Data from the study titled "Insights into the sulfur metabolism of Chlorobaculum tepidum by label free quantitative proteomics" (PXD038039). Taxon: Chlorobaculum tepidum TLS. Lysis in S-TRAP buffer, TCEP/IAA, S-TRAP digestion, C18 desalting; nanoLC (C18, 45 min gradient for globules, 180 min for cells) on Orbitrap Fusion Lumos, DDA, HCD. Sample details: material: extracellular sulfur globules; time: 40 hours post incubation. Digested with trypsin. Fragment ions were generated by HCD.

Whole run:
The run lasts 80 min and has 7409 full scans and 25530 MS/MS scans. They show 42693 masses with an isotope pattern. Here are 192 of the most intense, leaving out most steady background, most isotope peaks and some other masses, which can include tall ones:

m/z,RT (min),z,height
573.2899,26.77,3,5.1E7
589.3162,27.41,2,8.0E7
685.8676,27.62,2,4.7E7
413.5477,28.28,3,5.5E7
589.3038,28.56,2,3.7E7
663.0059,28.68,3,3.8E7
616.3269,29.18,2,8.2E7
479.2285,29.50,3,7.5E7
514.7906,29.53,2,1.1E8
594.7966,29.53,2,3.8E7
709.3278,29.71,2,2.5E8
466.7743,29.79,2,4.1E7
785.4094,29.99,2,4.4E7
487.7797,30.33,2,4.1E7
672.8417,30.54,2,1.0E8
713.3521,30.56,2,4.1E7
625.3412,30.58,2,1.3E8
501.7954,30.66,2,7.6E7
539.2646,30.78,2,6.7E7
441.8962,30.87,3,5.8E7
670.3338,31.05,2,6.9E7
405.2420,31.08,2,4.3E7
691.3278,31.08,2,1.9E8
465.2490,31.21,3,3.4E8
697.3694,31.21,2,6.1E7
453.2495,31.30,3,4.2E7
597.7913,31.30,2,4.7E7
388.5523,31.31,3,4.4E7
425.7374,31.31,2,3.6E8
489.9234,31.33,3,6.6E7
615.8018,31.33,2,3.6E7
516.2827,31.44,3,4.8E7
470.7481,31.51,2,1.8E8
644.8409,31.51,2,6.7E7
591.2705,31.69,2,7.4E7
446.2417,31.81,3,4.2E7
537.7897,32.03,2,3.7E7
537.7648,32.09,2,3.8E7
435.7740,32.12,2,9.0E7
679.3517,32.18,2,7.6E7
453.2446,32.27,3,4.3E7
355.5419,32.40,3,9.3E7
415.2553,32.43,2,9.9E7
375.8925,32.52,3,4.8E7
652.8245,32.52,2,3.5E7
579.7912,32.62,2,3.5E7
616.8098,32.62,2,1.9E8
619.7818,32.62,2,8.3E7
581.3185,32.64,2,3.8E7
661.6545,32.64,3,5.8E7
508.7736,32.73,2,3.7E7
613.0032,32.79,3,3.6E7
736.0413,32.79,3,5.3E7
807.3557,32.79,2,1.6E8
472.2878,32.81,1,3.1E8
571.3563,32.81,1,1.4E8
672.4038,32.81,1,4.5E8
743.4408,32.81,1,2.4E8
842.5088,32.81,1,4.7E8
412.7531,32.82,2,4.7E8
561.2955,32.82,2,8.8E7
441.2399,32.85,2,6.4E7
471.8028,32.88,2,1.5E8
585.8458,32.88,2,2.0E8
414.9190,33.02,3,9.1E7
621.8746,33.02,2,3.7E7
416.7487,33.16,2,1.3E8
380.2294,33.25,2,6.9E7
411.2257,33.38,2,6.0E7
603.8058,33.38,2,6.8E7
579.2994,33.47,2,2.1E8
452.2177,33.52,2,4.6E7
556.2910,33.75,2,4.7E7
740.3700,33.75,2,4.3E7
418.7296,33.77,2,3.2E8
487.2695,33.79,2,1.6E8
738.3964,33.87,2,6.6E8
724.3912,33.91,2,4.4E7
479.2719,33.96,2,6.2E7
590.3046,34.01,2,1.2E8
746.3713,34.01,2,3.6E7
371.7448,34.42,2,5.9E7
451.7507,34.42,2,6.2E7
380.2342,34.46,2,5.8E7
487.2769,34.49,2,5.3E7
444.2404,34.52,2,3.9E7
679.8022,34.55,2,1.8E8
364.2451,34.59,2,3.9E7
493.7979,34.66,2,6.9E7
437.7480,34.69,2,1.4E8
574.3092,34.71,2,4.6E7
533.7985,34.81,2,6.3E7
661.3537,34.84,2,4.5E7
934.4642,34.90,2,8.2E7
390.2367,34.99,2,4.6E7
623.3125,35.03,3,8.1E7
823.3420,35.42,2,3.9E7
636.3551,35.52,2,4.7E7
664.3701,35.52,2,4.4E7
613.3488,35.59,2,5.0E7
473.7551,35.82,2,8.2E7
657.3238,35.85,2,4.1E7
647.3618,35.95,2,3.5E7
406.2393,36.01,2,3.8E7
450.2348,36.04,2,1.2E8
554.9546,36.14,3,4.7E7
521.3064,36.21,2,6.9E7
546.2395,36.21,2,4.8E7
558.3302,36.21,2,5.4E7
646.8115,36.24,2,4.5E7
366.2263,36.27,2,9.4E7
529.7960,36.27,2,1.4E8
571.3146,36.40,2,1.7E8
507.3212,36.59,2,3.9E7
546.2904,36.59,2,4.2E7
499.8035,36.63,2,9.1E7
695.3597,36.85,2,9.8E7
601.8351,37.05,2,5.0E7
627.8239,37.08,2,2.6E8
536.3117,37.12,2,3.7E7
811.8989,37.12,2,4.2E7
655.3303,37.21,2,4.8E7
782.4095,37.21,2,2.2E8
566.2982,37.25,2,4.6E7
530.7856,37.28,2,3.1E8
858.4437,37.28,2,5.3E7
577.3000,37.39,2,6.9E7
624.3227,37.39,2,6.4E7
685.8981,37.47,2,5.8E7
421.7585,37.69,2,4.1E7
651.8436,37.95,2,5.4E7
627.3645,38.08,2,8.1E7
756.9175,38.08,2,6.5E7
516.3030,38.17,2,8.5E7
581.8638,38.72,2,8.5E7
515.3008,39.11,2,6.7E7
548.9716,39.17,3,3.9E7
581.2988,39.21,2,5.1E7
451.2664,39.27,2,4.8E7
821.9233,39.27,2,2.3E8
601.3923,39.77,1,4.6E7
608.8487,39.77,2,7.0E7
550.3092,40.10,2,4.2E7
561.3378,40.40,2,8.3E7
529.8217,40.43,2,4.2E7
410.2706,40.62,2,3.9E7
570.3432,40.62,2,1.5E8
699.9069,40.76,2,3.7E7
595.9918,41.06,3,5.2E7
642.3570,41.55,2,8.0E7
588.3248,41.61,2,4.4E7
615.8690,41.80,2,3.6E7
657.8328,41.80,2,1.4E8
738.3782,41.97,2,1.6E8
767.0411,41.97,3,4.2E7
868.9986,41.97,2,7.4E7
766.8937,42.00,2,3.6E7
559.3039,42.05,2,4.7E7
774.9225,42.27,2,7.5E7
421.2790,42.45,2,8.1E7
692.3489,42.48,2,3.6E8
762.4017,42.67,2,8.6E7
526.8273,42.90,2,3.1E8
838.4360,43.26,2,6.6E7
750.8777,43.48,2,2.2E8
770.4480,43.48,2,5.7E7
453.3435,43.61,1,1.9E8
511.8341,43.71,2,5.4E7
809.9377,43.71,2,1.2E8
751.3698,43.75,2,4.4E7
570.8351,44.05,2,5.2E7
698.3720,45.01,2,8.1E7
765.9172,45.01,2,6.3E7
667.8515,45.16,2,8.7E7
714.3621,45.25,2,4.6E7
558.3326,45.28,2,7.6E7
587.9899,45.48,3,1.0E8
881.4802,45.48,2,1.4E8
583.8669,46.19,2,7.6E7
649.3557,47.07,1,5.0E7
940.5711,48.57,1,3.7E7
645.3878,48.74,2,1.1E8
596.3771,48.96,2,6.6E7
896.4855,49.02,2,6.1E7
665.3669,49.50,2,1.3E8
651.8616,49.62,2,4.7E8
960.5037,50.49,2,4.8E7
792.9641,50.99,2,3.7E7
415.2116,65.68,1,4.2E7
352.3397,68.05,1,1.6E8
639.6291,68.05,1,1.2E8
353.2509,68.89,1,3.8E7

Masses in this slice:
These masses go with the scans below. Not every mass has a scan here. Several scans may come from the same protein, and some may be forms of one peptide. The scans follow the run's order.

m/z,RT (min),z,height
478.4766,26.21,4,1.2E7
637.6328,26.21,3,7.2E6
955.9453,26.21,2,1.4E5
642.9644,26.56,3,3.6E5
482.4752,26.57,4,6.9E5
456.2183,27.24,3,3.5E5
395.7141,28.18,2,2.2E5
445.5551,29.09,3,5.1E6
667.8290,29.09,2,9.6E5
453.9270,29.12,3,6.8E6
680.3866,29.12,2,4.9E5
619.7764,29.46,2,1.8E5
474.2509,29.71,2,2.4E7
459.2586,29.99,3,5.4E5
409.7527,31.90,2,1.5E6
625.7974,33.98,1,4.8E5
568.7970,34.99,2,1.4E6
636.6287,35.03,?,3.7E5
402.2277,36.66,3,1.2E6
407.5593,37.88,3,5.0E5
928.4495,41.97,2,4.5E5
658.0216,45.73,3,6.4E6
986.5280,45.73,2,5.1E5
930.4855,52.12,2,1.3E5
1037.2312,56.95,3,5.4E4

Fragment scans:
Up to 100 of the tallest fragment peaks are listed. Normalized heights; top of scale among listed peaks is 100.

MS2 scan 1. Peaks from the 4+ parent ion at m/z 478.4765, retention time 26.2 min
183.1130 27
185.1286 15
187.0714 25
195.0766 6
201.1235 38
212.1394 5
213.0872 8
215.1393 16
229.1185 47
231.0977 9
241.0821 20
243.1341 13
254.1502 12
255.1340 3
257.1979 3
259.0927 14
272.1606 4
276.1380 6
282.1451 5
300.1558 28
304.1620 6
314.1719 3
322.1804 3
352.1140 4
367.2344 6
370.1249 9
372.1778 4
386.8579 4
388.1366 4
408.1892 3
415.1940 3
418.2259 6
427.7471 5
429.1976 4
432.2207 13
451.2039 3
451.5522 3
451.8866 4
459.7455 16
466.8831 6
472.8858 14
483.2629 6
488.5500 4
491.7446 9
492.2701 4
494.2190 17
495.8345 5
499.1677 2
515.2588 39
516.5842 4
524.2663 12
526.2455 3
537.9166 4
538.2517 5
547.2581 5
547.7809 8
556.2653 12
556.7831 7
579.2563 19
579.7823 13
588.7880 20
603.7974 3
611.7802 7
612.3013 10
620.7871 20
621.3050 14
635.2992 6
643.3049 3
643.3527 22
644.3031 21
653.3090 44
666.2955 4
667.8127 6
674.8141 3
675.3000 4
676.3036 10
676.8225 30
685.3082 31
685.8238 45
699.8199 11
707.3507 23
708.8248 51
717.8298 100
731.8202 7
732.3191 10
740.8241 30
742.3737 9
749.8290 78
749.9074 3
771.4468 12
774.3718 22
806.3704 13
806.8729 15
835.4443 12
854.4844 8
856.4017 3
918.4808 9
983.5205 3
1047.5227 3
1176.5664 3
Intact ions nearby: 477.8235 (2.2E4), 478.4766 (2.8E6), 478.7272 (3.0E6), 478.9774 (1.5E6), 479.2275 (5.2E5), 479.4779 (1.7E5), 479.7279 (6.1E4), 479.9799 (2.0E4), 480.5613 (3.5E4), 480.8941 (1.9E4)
Peaks accounted for: 201.1235 = a2, 229.1185 = b2, 272.1606 = a3, 282.1451 = b3-H2O, 300.1558 = b3, 304.1620 = y2, 314.1719 = int AIE, 370.1249 = int EEE-H2O, 372.1778 = int IEE, 388.1366 = int EEE, 415.1940 = y3-NH3, 418.2259 = y6 2+, 429.1976 = int DAIE, 432.2207 = y3, 459.7455 = y7-CH4SO 2+, 491.7446 = y7 2+, 515.2588 = y4-CH4SO, 524.2663 = b5-H2O, 537.9166 = y12 3+, 538.2517 = y12 3+ isotope, 547.2581 = y8-H2O 2+, 556.2653 = y8 2+, 579.2563 = y4, 588.7880 = y9-CH4SO 2+, 611.7802 = y9-H2O 2+, 620.7871 = y9 2+, 643.3527 = y5-CH4SO, 653.3090 = b6-H2O, 676.3036 = y10-H2O 2+, 685.3082 = y10 2+, 707.3507 = y5, 717.8298 = y11-CH4SO 2+, 731.8202 = b12-NH3 2+, 732.3191 = b12-NH3 2+ isotope, 740.8241 = y11-H2O 2+, 749.8290 = y11 2+, 771.4468 = y6-CH4SO, 774.3718 = y12-CH4SO 2+, 806.3704 = y12 2+, 806.8729 = y12 2+ isotope, 835.4443 = y6, 918.4808 = y7-CH4SO, 1047.5227 = y8-CH4SO, 1176.5664 = y9-CH4SO
Best candidate: LDAIEEEEM(+15.99)KKM(+15.99)QER
Estimated probability: 99%
Source protein: Small ribosomal subunit protein uS3 (rpsC, Q8KAH8)

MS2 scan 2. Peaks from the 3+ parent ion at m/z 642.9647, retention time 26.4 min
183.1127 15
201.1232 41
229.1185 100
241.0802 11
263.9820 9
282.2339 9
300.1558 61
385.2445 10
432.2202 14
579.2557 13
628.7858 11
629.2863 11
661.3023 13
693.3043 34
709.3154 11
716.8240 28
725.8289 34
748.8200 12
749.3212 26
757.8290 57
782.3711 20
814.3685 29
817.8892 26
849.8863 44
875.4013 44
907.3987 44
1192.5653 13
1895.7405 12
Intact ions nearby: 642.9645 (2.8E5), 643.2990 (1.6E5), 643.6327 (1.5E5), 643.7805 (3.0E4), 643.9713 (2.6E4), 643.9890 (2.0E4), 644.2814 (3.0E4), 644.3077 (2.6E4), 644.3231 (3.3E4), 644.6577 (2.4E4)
Relative to scan 1, the neutral mass is about 16.00 Da heavier. Recurring here: that scan's b2, b3, y3 and y4. Shifted by that mass, divided by the ion's charge: scan 1's y9 2+ to 628.7858, y10 2+ to 693.3043, y11 2+ to 757.8290, y12 2+ to 814.3685.
Peaks accounted for: 201.1232 = a2, 229.1185 = b2, 300.1558 = b3, 432.2202 = y3, 579.2557 = y4, 628.7858 = y9 2+, 629.2863 = y9 2+ isotope, 661.3023 = y10-CH4SO 2+, 693.3043 = y10 2+, 725.8289 = y11-CH4SO 2+, 748.8200 = y11-H2O 2+, 757.8290 = y11 2+, 782.3711 = y12-CH4SO 2+, 814.3685 = y12 2+, 817.8892 = y13-CH4SO 2+, 849.8863 = y13 2+, 875.4013 = y14-CH4SO 2+, 907.3987 = y14 2+, 1192.5653 = y9-CH4SO
Best candidate: LDAIEEEEM(+31.99)KKM(+15.99)QER
Estimated probability: 85%
Not ruled out: another sequence or form (prob. 15%)
Source protein: Small ribosomal subunit protein uS3 (rpsC, Q8KAH8)

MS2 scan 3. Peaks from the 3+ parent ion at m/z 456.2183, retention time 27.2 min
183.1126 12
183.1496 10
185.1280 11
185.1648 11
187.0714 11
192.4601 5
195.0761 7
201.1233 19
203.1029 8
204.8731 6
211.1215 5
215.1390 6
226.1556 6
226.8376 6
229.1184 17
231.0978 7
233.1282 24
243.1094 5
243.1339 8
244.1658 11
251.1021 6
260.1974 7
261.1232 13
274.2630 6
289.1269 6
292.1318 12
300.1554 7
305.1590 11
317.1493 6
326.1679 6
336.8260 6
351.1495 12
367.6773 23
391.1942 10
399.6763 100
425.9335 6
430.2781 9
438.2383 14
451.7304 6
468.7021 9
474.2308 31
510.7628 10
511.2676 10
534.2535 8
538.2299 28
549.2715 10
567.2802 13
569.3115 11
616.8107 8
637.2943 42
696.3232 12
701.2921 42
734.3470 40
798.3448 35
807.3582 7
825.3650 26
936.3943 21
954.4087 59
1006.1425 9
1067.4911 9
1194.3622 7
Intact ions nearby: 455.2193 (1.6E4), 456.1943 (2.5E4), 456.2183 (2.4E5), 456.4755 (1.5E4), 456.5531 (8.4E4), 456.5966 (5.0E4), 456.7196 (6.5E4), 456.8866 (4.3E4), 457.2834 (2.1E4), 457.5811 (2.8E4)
Compared with scan 2, the neutral mass is about 560.24 Da lighter. The peaks in common include that scan's b2 and b3. Shifted by that mass, divided by the ion's charge: that scan's y12 2+ to 534.2535 (y8 2+ here).
Peaks accounted for: 201.1233 = a2, 229.1184 = b2, 300.1554 = b3, 438.2383 = y3, 468.7021 = y7-H2O 2+, 534.2535 = y8 2+, 549.2715 = y4-H2O, 567.2802 = y4, 696.3232 = y5, 807.3582 = y6-H2O, 825.3650 = y6, 936.3943 = y7-H2O, 954.4087 = y7, 1067.4911 = y8
Best candidate: LDAIEEEEM(+31.99)KK
Estimated probability: 90%
Source protein: Small ribosomal subunit protein uS3 (rpsC, Q8KAH8)

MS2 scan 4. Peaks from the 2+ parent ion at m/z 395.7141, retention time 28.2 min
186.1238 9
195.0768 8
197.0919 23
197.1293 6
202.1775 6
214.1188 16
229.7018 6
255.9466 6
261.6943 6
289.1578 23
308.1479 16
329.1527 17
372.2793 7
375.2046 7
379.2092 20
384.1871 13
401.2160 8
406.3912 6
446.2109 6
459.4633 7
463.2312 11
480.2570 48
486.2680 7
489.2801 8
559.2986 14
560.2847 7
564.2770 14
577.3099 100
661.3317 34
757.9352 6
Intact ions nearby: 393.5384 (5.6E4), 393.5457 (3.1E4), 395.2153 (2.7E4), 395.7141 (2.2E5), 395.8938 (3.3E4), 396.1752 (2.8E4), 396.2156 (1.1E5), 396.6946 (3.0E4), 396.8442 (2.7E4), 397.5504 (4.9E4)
Peaks accounted for: 186.1238 = a2, 197.0919 = b2-NH3, 214.1188 = b2, 289.1578 = y5 2+, 379.2092 = y3, 463.2312 = y4-NH3, 480.2570 = y4, 559.2986 = y5-H2O, 560.2847 = y5-NH3, 577.3099 = y5
Best candidate: VNPTGFR
Estimated probability: 95%
Source protein: Small ribosomal subunit protein uS3 (rpsC, Q8KAH8)

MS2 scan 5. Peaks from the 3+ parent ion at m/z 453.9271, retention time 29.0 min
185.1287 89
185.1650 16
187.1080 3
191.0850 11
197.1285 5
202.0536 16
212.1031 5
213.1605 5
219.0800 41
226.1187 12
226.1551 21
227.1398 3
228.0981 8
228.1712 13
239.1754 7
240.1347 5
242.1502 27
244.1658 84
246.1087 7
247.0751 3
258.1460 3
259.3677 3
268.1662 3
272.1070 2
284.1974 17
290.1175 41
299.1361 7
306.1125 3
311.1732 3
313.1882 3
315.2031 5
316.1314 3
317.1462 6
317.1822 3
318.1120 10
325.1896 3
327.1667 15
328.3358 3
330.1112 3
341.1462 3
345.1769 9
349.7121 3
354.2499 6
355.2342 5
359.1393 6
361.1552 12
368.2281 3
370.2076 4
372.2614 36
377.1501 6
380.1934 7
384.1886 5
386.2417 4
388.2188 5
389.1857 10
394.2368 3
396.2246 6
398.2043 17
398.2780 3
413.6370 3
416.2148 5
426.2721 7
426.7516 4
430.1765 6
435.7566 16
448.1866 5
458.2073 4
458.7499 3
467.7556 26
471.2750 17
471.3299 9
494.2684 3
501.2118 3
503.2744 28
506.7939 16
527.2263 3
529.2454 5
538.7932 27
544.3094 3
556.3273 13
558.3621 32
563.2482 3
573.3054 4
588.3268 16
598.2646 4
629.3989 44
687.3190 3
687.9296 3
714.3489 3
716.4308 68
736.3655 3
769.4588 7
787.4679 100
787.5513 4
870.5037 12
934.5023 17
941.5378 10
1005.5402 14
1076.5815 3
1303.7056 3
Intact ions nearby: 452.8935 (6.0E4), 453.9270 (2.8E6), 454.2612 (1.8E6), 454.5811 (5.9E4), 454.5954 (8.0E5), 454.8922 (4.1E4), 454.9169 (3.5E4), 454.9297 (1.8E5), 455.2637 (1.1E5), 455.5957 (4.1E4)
Peaks accounted for: 185.1287 = b2, 185.1650 = int LV-CO, 187.1080 = int SV, 191.0850 = int AM(+15.99)-CO, 213.1605 = int LV, 219.0800 = int AM(+15.99), 226.1551 = y2-H2O, 227.1398 = y2-NH3, 228.0981 = int SAS-H2O, 228.1712 = int VK, 240.1347 = int ASV-H2O, 242.1502 = int VAA, 244.1658 = y2, 246.1087 = int SAS, 258.1460 = int ASV, 284.1974 = b3, 290.1175 = int AAM(+15.99), 306.1125 = int M(+15.99)AS, 315.2031 = y6 2+, 317.1462 = int ASAS, 345.1769 = int SASV, 349.7121 = y7-H2O 2+, 354.2499 = y3-H2O, 355.2342 = b4, 361.1552 = int AAM(+15.99)A, 372.2614 = y3, 377.1501 = int AM(+15.99)AS, 386.2417 = int ASVK, 389.1857 = int VAAM(+15.99), 394.2368 = y8 2+, 398.2780 = a5, 426.2721 = b5, 435.7566 = y9-CH4SO 2+, 458.7499 = y9-H2O 2+, 467.7556 = y9 2+, 471.2750 = y10-CH4SO 2+, 471.3299 = y4, 494.2684 = y10-H2O 2+, 503.2744 = y10 2+, 506.7939 = y11-CH4SO 2+, 538.7932 = y11 2+, 556.3273 = y12-CH4SO 2+, 558.3621 = y5, 573.3054 = b6, 588.3268 = y12 2+, 629.3989 = y6, 716.4308 = y7, 769.4588 = y8-H2O, 787.4679 = y8, 870.5037 = y9-CH4SO, 934.5023 = y9, 941.5378 = y10-CH4SO, 1005.5402 = y10, 1076.5815 = y11
Best candidate: ALVAAM(+15.99)ASASVKPK
Estimated probability: 99%
Source protein: TIGR01777 family protein (CT0131, Q8KG37)

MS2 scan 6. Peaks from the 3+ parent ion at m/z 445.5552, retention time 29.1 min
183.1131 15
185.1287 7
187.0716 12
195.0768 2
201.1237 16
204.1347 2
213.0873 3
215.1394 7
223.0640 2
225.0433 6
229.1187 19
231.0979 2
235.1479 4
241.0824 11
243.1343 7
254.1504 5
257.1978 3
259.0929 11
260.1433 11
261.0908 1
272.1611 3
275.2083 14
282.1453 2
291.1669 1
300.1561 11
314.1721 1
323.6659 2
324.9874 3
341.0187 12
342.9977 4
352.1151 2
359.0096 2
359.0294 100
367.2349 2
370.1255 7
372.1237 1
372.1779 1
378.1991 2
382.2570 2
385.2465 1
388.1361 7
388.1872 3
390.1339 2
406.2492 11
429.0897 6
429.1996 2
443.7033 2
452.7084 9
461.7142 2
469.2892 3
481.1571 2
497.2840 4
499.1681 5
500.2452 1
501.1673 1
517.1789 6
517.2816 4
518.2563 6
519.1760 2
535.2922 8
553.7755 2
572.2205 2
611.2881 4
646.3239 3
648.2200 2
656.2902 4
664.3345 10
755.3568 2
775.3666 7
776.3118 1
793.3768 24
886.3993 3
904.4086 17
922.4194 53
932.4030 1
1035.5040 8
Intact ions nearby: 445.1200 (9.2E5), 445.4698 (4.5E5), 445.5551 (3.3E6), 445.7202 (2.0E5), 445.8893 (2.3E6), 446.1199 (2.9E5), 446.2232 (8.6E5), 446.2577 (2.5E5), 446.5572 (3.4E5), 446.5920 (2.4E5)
Relative to scan 3, the neutral mass is about 31.99 Da lighter. The peaks in common include that scan's b2 and b3. Moved by the same mass: scan 3's y3 to 406.2492, y4 to 535.2922, y5 to 664.3345, y6 to 793.3768, y7 to 922.4194.
Peaks accounted for: 185.1287 = int AI, 187.0716 = int DA, 201.1237 = a2, 215.1394 = int IE-CO, 229.1187 = b2, 231.0979 = int EE-CO, 241.0824 = int EE-H2O, 243.1343 = int IE, 257.1978 = y2-H2O, 259.0929 = int EE, 260.1433 = int MK, 261.0908 = int EM, 272.1611 = a3, 275.2083 = y2, 282.1453 = b3-H2O, 300.1561 = b3, 314.1721 = int AIE, 323.6659 = y5-H2O 2+, 370.1255 = int EEE-H2O, 372.1237 = int EEM-H2O, 372.1779 = int IEE, 388.1361 = int EEE, 388.1872 = y6-H2O 2+, 390.1339 = int EEM, 406.2492 = y3, 429.1996 = int DAIE, 452.7084 = y7-H2O 2+, 461.7142 = y7 2+, 517.1789 = int EEEE, 517.2816 = y4-H2O, 518.2563 = y8 2+, 519.1760 = int EEEM, 535.2922 = y4, 553.7755 = y9 2+, 611.2881 = y10 2+, 646.3239 = y5-H2O, 664.3345 = y5, 775.3666 = y6-H2O, 793.3768 = y6, 904.4086 = y7-H2O, 922.4194 = y7, 1035.5040 = y8
Best candidate: LDAIEEEEMKK
Estimated probability: 99%
Source protein: Small ribosomal subunit protein uS3 (rpsC, Q8KAH8)

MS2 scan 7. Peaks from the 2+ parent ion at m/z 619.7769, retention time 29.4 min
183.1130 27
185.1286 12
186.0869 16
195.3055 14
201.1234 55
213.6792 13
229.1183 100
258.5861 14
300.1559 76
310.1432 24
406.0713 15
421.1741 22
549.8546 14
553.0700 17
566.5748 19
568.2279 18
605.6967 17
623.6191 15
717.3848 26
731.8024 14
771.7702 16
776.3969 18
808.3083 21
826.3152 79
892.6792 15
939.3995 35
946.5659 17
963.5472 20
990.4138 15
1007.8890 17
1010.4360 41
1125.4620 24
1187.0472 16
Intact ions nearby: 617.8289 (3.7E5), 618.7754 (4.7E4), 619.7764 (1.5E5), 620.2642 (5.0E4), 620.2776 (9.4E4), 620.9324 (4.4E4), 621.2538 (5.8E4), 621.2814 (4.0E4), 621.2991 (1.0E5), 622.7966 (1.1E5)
Compared with scan 3, the neutral mass is about 128.09 Da lighter. The peaks in common include that scan's b2 and b3. Shifted by that mass: that scan's y3 to 310.1432 (y2 here), y5 to 568.2279 (y4 here), y7 to 826.3152 (y6 here), y8 to 939.3995 (y7 here).
Peaks accounted for: 185.1286 = int AI, 201.1234 = a2, 229.1183 = b2, 300.1559 = b3, 310.1432 = y2, 421.1741 = y3-H2O, 568.2279 = y4, 808.3083 = y6-H2O, 826.3152 = y6, 939.3995 = y7, 1010.4360 = y8, 1125.4620 = y9
Best candidate: LDAIEEEEM(+31.99)K
Estimated probability: 90%
Source protein: Small ribosomal subunit protein uS3 (rpsC, Q8KAH8)

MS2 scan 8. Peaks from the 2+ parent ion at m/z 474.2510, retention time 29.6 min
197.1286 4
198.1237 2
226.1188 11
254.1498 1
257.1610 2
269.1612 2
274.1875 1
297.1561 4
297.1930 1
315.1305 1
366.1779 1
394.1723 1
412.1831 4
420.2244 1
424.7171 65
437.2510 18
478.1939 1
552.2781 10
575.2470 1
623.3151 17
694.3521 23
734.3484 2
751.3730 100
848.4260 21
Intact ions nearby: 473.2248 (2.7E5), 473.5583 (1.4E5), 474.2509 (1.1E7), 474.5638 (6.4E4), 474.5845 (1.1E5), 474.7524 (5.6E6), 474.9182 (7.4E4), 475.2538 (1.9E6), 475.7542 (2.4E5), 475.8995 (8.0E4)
Peaks accounted for: 197.1286 = b2, 226.1188 = int PGA, 254.1498 = b3, 257.1610 = y2-NH3, 274.1875 = y2, 297.1561 = int PGAA, 315.1305 = int GAAD, 412.1831 = int PGAAD, 420.2244 = y3-NH3, 424.7171 = y8 2+, 437.2510 = y3, 552.2781 = y4, 575.2470 = int PGAADY, 623.3151 = y5, 694.3521 = y6, 734.3484 = y7-NH3, 751.3730 = y7, 848.4260 = y8
Best candidate: VPGAADYVR
Estimated probability: 99%
Source protein: TIGR01777 family protein (CT0131, Q8KG37)

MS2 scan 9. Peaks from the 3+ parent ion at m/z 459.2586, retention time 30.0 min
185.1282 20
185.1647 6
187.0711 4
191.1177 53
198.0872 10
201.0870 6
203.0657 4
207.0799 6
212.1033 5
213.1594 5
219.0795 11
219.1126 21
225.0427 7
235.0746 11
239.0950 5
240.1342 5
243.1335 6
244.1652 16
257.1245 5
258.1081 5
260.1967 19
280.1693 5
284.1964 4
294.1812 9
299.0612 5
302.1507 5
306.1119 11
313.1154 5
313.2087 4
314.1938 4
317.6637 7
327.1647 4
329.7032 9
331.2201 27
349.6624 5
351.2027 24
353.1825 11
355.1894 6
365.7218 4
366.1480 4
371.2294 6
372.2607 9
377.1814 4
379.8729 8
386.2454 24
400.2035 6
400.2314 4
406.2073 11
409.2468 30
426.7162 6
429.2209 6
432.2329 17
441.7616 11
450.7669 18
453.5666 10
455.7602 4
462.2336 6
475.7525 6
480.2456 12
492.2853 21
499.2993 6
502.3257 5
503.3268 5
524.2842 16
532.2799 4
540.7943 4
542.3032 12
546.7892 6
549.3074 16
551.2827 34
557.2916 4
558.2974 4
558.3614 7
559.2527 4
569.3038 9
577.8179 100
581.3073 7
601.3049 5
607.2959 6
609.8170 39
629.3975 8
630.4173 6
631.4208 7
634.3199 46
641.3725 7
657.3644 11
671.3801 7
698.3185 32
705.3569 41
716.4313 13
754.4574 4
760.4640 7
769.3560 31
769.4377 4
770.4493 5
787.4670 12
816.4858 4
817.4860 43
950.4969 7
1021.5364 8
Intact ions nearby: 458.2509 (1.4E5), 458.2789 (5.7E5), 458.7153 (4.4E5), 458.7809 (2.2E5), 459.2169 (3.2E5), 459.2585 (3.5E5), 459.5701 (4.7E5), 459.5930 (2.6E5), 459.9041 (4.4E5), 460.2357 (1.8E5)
Peaks accounted for: 185.1282 = b2, 244.1652 = y2, 284.1964 = b3, 372.2607 = y3, 475.7525 = y9 2+, 546.7892 = y11 2+, 558.2974 = b12-NH3 2+, 558.3614 = y5, 629.3975 = y6, 716.4313 = y7, 787.4670 = y8, 950.4969 = y9, 1021.5364 = y10
Best candidate: ALVAAM(+31.99)ASASVKPK
Estimated probability: 40%
Not ruled out: another sequence or form (prob. 60%)
Source protein: TIGR01777 family protein (CT0131, Q8KG37), if the peptide is right

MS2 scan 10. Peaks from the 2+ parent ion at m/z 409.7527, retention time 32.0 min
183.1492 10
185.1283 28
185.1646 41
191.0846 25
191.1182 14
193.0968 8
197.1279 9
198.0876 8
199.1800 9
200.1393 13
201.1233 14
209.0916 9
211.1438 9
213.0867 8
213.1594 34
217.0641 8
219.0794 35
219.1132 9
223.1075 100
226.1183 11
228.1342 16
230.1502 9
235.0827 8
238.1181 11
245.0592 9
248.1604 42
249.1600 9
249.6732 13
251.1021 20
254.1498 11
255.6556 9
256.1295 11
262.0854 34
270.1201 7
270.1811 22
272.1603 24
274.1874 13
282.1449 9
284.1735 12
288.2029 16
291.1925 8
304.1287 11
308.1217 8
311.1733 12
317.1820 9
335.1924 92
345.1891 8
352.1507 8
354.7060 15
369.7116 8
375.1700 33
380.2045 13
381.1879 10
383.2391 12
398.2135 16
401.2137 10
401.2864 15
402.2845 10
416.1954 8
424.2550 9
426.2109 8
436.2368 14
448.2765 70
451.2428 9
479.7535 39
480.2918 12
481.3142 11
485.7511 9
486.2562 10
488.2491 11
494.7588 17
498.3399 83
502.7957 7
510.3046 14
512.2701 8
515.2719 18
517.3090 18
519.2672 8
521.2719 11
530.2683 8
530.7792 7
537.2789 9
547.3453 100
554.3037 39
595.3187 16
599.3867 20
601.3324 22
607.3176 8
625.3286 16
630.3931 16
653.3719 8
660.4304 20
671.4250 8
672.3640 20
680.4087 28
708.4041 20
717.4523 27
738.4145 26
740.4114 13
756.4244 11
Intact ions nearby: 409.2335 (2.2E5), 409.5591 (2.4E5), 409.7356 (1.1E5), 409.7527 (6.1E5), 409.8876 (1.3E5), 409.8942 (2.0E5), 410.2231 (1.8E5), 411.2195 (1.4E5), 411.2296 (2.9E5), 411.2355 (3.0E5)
Peaks accounted for: 230.1502 = y2-H2O, 248.1604 = y2, 254.1498 = b3-H2O, 270.1811 = int GIV, 272.1603 = b3, 317.1820 = y3-H2O, 335.1924 = y3, 448.2765 = y4, 547.3453 = y5, 660.4304 = y6, 717.4523 = y7
Best candidate: TGIVLSTK
Estimated probability: 99%
Source protein: TIGR01777 family protein (CT0131, Q8KG37)
Likely interfering peptide: M(+15.99)NIISVGVNHK (3+, m/z 409.89): 262.0854 = b2, 284.1735 = y2, 375.1700 = b3, 398.2135 = y3, 554.3037 = y5, 653.3719 = y6

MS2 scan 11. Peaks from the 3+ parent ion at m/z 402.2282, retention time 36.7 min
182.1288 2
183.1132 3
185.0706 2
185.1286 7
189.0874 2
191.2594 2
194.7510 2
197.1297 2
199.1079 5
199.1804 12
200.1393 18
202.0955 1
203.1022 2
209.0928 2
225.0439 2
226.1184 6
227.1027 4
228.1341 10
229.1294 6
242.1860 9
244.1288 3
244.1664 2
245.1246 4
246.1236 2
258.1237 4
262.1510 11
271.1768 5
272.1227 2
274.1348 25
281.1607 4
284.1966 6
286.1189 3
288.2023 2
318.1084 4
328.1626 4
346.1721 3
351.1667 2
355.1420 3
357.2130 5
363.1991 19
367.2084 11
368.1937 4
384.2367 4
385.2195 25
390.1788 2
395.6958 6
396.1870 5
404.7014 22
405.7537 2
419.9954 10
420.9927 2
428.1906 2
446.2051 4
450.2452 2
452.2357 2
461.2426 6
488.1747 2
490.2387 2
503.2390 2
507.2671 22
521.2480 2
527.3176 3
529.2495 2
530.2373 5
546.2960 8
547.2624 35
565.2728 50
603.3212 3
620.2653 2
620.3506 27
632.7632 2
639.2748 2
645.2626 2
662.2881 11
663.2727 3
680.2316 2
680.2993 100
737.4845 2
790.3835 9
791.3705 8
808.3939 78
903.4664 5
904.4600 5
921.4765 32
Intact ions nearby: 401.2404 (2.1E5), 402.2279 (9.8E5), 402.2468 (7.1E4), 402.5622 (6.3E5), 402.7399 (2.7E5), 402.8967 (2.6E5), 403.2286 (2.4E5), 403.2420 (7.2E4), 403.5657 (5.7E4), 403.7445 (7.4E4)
Peaks accounted for: 189.0874 = int TS, 242.1860 = int IK, 244.1288 = int KD, 245.1246 = y2-NH3, 262.1510 = y2, 274.1348 = y4-H2O 2+, 284.1966 = b3, 318.1084 = int DW(+15.99), 346.1721 = y3-NH3, 357.2130 = int IKD, 363.1991 = y3, 395.6958 = y6-H2O 2+, 396.1870 = y6-NH3 2+, 404.7014 = y6 2+, 446.2051 = int KDW(+15.99), 452.2357 = y7-H2O 2+, 461.2426 = y7 2+, 507.2671 = b9-NH3 2+, 546.2960 = y9 2+, 547.2624 = y4-H2O, 565.2728 = y4, 662.2881 = y5-H2O, 663.2727 = y5-NH3, 680.2993 = y5, 790.3835 = y6-H2O, 791.3705 = y6-NH3, 808.3939 = y6, 903.4664 = y7-H2O, 904.4600 = y7-NH3, 921.4765 = y7
Best candidate: LGIIKDW(+15.99)TSR
Estimated probability: 90%
Source protein: Small ribosomal subunit protein uS3 (rpsC, Q8KAH8)

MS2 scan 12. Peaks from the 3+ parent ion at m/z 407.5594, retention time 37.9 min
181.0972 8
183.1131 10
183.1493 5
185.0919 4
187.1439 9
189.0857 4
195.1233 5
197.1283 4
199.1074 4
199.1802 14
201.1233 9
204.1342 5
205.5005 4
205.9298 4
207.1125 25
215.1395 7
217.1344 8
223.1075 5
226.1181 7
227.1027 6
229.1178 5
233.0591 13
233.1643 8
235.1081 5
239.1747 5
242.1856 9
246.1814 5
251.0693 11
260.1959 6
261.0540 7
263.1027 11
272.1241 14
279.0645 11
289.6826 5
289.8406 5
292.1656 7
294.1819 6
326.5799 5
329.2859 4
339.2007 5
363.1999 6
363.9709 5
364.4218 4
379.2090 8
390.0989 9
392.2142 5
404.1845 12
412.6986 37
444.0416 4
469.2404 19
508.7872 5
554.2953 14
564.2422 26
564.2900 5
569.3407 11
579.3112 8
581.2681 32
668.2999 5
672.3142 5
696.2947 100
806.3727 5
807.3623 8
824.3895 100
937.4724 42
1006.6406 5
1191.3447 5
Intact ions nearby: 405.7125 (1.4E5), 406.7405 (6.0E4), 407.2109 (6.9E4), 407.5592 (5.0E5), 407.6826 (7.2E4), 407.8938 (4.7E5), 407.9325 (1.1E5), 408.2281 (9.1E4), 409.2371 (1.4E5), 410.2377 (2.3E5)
Against scan 11, this peptide measures about 15.99 Da heavier. Recurring here: that scan's y3. Moved by the same mass, divided by the ion's charge: scan 11's y4 to 581.2681, y5 to 696.2947, y6 to 824.3895, y6 2+ to 412.6986, y7 to 937.4724.
Peaks accounted for: 189.0857 = int TS, 242.1856 = int IK, 363.1999 = y3, 404.1845 = y6-NH3 2+, 412.6986 = y6 2+, 469.2404 = y7 2+, 554.2953 = y9 2+, 564.2422 = y4-NH3, 581.2681 = y4, 696.2947 = y5, 806.3727 = y6-H2O, 807.3623 = y6-NH3, 824.3895 = y6, 937.4724 = y7
Best candidate: LGIIKDW(+31.99)TSR
Estimated probability: 90%
Source protein: Small ribosomal subunit protein uS3 (rpsC, Q8KAH8)

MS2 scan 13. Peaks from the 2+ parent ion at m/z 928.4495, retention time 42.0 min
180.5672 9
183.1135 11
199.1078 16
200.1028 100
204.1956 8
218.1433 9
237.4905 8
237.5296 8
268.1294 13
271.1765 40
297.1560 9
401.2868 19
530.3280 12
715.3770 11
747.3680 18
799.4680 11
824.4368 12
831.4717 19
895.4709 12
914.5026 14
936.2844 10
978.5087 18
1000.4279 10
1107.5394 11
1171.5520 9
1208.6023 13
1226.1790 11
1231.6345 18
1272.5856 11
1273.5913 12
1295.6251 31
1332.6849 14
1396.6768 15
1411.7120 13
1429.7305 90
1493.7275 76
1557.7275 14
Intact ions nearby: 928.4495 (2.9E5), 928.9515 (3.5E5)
Peaks accounted for: 200.1028 = b3, 271.1765 = y2-NH3, 401.2868 = y3, 530.3280 = y4, 824.4368 = y6, 831.4717 = y7-CH4SO, 895.4709 = y7, 978.5087 = y8-CH4SO, 1171.5520 = y9, 1208.6023 = y10-CH4SO, 1272.5856 = y10, 1273.5913 = y10 isotope, 1295.6251 = y11-CH4SO, 1396.6768 = y12-CH4SO, 1493.7275 = y13-CH4SO, 1557.7275 = y13
Best candidate: AGAVPTSTEM(+15.99)AM(+15.99)FELLR
Estimated probability: 99%
Source protein: Hydrolase, isochorismatase family (CT1677, Q8KBV5)

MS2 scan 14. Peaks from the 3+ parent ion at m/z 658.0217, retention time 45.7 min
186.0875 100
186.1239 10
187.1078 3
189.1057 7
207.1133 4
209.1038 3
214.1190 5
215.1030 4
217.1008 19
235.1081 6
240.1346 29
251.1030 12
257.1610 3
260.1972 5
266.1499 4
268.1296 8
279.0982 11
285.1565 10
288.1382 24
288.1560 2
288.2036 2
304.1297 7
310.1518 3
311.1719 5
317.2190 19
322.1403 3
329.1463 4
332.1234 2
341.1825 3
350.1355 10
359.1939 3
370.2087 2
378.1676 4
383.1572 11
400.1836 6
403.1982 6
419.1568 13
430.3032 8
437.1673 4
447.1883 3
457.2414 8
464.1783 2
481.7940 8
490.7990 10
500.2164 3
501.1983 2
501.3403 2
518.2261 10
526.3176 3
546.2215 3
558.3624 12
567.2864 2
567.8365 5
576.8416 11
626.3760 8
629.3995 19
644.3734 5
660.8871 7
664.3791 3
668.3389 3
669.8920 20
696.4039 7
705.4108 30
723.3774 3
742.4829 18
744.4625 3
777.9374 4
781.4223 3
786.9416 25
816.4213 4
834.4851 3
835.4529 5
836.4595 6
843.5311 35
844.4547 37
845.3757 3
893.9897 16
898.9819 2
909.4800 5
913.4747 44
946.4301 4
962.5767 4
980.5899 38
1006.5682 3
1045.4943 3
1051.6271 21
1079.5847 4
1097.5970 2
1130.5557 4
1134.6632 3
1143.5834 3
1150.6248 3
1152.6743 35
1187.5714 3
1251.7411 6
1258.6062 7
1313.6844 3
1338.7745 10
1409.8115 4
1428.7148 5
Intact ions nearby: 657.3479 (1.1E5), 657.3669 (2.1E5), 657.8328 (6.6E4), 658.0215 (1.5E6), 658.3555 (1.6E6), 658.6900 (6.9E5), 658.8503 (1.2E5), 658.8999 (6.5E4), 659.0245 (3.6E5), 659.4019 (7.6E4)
Peaks accounted for: 186.0875 = b2, 186.1239 = int NV-CO, 187.1078 = int SV, 207.1133 = int YA-CO, 209.1038 = int AH, 214.1190 = int NV, 215.1030 = int VD, 235.1081 = int YA, 251.1030 = int DY-CO, 257.1610 = a3, 260.1972 = y2, 268.1296 = b3-NH3, 279.0982 = int DY, 285.1565 = b3, 288.1560 = int SVT, 304.1297 = int YAS-H2O, 310.1518 = int TAH, 317.2190 = y3, 322.1403 = int YAS, 329.1463 = int NVD, 350.1355 = int DYA, 359.1939 = int ASVT, 378.1676 = int VDY, 383.1572 = b4-NH3, 400.1836 = b4, 430.3032 = y4, 437.1673 = int DYAS, 481.7940 = y10-H2O 2+, 490.7990 = y10 2+, 501.3403 = y5, 526.3176 = y11 2+, 546.2215 = b5-NH3, 558.3624 = y6, 567.8365 = y12-H2O 2+, 576.8416 = y12 2+, 626.3760 = y13 2+, 629.3995 = y7, 660.8871 = y14-H2O 2+, 669.8920 = y14 2+, 696.4039 = y15-H2O 2+, 705.4108 = y15 2+, 742.4829 = y8, 777.9374 = y16-H2O 2+, 786.9416 = y16 2+, 835.4529 = y17-H2O 2+, 843.5311 = y9, 844.4547 = y17 2+, 893.9897 = y18 2+, 913.4747 = b19 2+, 962.5767 = y10-H2O, 980.5899 = y10, 1051.6271 = y11, 1134.6632 = y12-H2O, 1152.6743 = y12, 1251.7411 = y13, 1338.7745 = y14, 1409.8115 = y15
Best candidate: ANVDYASVTAHTIAGAIGIK
Estimated probability: 99%
Source protein: Small ribosomal subunit protein uS3 (rpsC, Q8KAH8)

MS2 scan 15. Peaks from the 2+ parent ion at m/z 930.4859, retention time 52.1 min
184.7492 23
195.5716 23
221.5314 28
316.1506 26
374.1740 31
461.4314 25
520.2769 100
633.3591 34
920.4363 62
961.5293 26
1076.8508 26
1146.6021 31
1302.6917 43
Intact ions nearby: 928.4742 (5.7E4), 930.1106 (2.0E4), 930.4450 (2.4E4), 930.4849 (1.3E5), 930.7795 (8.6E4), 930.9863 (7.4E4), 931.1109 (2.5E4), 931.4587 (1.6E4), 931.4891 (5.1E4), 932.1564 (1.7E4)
Peaks accounted for: 316.1506 = b3, 374.1740 = int PFE, 520.2769 = y4, 633.3591 = y5, 920.4363 = y8, 1146.6021 = y10, 1302.6917 = y12
Best candidate: TVDELGVLIGDDLPFEK
Estimated probability: 90%
Source protein: Hydrolase, isochorismatase family (CT1677, Q8KBV5)

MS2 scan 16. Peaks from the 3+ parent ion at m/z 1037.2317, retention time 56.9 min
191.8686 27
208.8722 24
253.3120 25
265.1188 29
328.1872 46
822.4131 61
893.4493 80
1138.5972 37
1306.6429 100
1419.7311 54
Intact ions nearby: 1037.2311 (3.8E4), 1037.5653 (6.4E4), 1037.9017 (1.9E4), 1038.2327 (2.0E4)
Peaks accounted for: 328.1872 = b3, 822.4131 = y6, 893.4493 = y7, 1306.6429 = y11, 1419.7311 = y12
Best candidate: IDVIEVIKPEIEAQLIGENIAYQLENR
Estimated probability: 60%
Not ruled out: another sequence or form (prob. 40%)
Source protein: Small ribosomal subunit protein uS3 (rpsC, Q8KAH8), if the peptide is right

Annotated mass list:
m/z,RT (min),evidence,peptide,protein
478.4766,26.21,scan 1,LDAIEEEEM(+15.99)KKM(+15.99)QER,rpsC
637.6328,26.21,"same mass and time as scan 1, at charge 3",LDAIEEEEM(+15.99)KKM(+15.99)QER,rpsC
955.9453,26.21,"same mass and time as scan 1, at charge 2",LDAIEEEEM(+15.99)KKM(+15.99)QER,rpsC
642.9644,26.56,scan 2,LDAIEEEEM(+31.99)KKM(+15.99)QER,rpsC
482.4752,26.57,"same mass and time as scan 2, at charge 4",LDAIEEEEM(+31.99)KKM(+15.99)QER,rpsC
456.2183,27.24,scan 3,LDAIEEEEM(+31.99)KK,rpsC
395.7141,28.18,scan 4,VNPTGFR,rpsC
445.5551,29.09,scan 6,LDAIEEEEMKK,rpsC
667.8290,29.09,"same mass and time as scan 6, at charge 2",LDAIEEEEMKK,rpsC
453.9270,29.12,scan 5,ALVAAM(+15.99)ASASVKPK,TIGR01777 family protein (Q8KG37)
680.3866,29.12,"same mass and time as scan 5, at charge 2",ALVAAM(+15.99)ASASVKPK,TIGR01777 family protein (Q8KG37)
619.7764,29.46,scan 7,LDAIEEEEM(+31.99)K,rpsC
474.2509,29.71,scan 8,VPGAADYVR,TIGR01777 family protein (Q8KG37)
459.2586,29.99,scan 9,ALVAAM(+31.99)ASASVKPK (only a guess),"TIGR01777 family protein (Q8KG37), if the peptide is right"
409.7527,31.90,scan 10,TGIVLSTK,TIGR01777 family protein (Q8KG37)
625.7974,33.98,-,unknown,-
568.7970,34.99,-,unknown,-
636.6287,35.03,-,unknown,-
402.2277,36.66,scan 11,LGIIKDW(+15.99)TSR,rpsC
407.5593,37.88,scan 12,LGIIKDW(+31.99)TSR,rpsC
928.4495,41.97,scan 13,AGAVPTSTEM(+15.99)AM(+15.99)FELLR,"Hydrolase, isochorismatase family (Q8KBV5)"
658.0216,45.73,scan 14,ANVDYASVTAHTIAGAIGIK,rpsC
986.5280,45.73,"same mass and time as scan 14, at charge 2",ANVDYASVTAHTIAGAIGIK,rpsC
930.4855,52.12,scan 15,TVDELGVLIGDDLPFEK,"Hydrolase, isochorismatase family (Q8KBV5)"
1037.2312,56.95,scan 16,IDVIEVIKPEIEAQLIGENIAYQLENR (uncertain),"rpsC, if the peptide is right"

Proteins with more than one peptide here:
- Scans 1, 2, 3, 4, 6, 7, 11, 12 and 14: 6 peptides of Small ribosomal subunit protein uS3 (rpsC, Q8KAH8). These scans cover residues 5-21, 182-201 and 214-228 of its 253 residues. Scan 16 may belong here too.
- Scans 5, 8 and 10: 3 peptides of TIGR01777 family protein (CT0131, Q8KG37). These scans cover residues 43-51, 102-115 and 175-182 of its 313 residues. Scan 9 may belong here too.
- Scans 13 and 15: 2 peptides of Hydrolase, isochorismatase family (CT1677, Q8KBV5). These scans cover residues 59-75 and 148-164 of its 181 residues.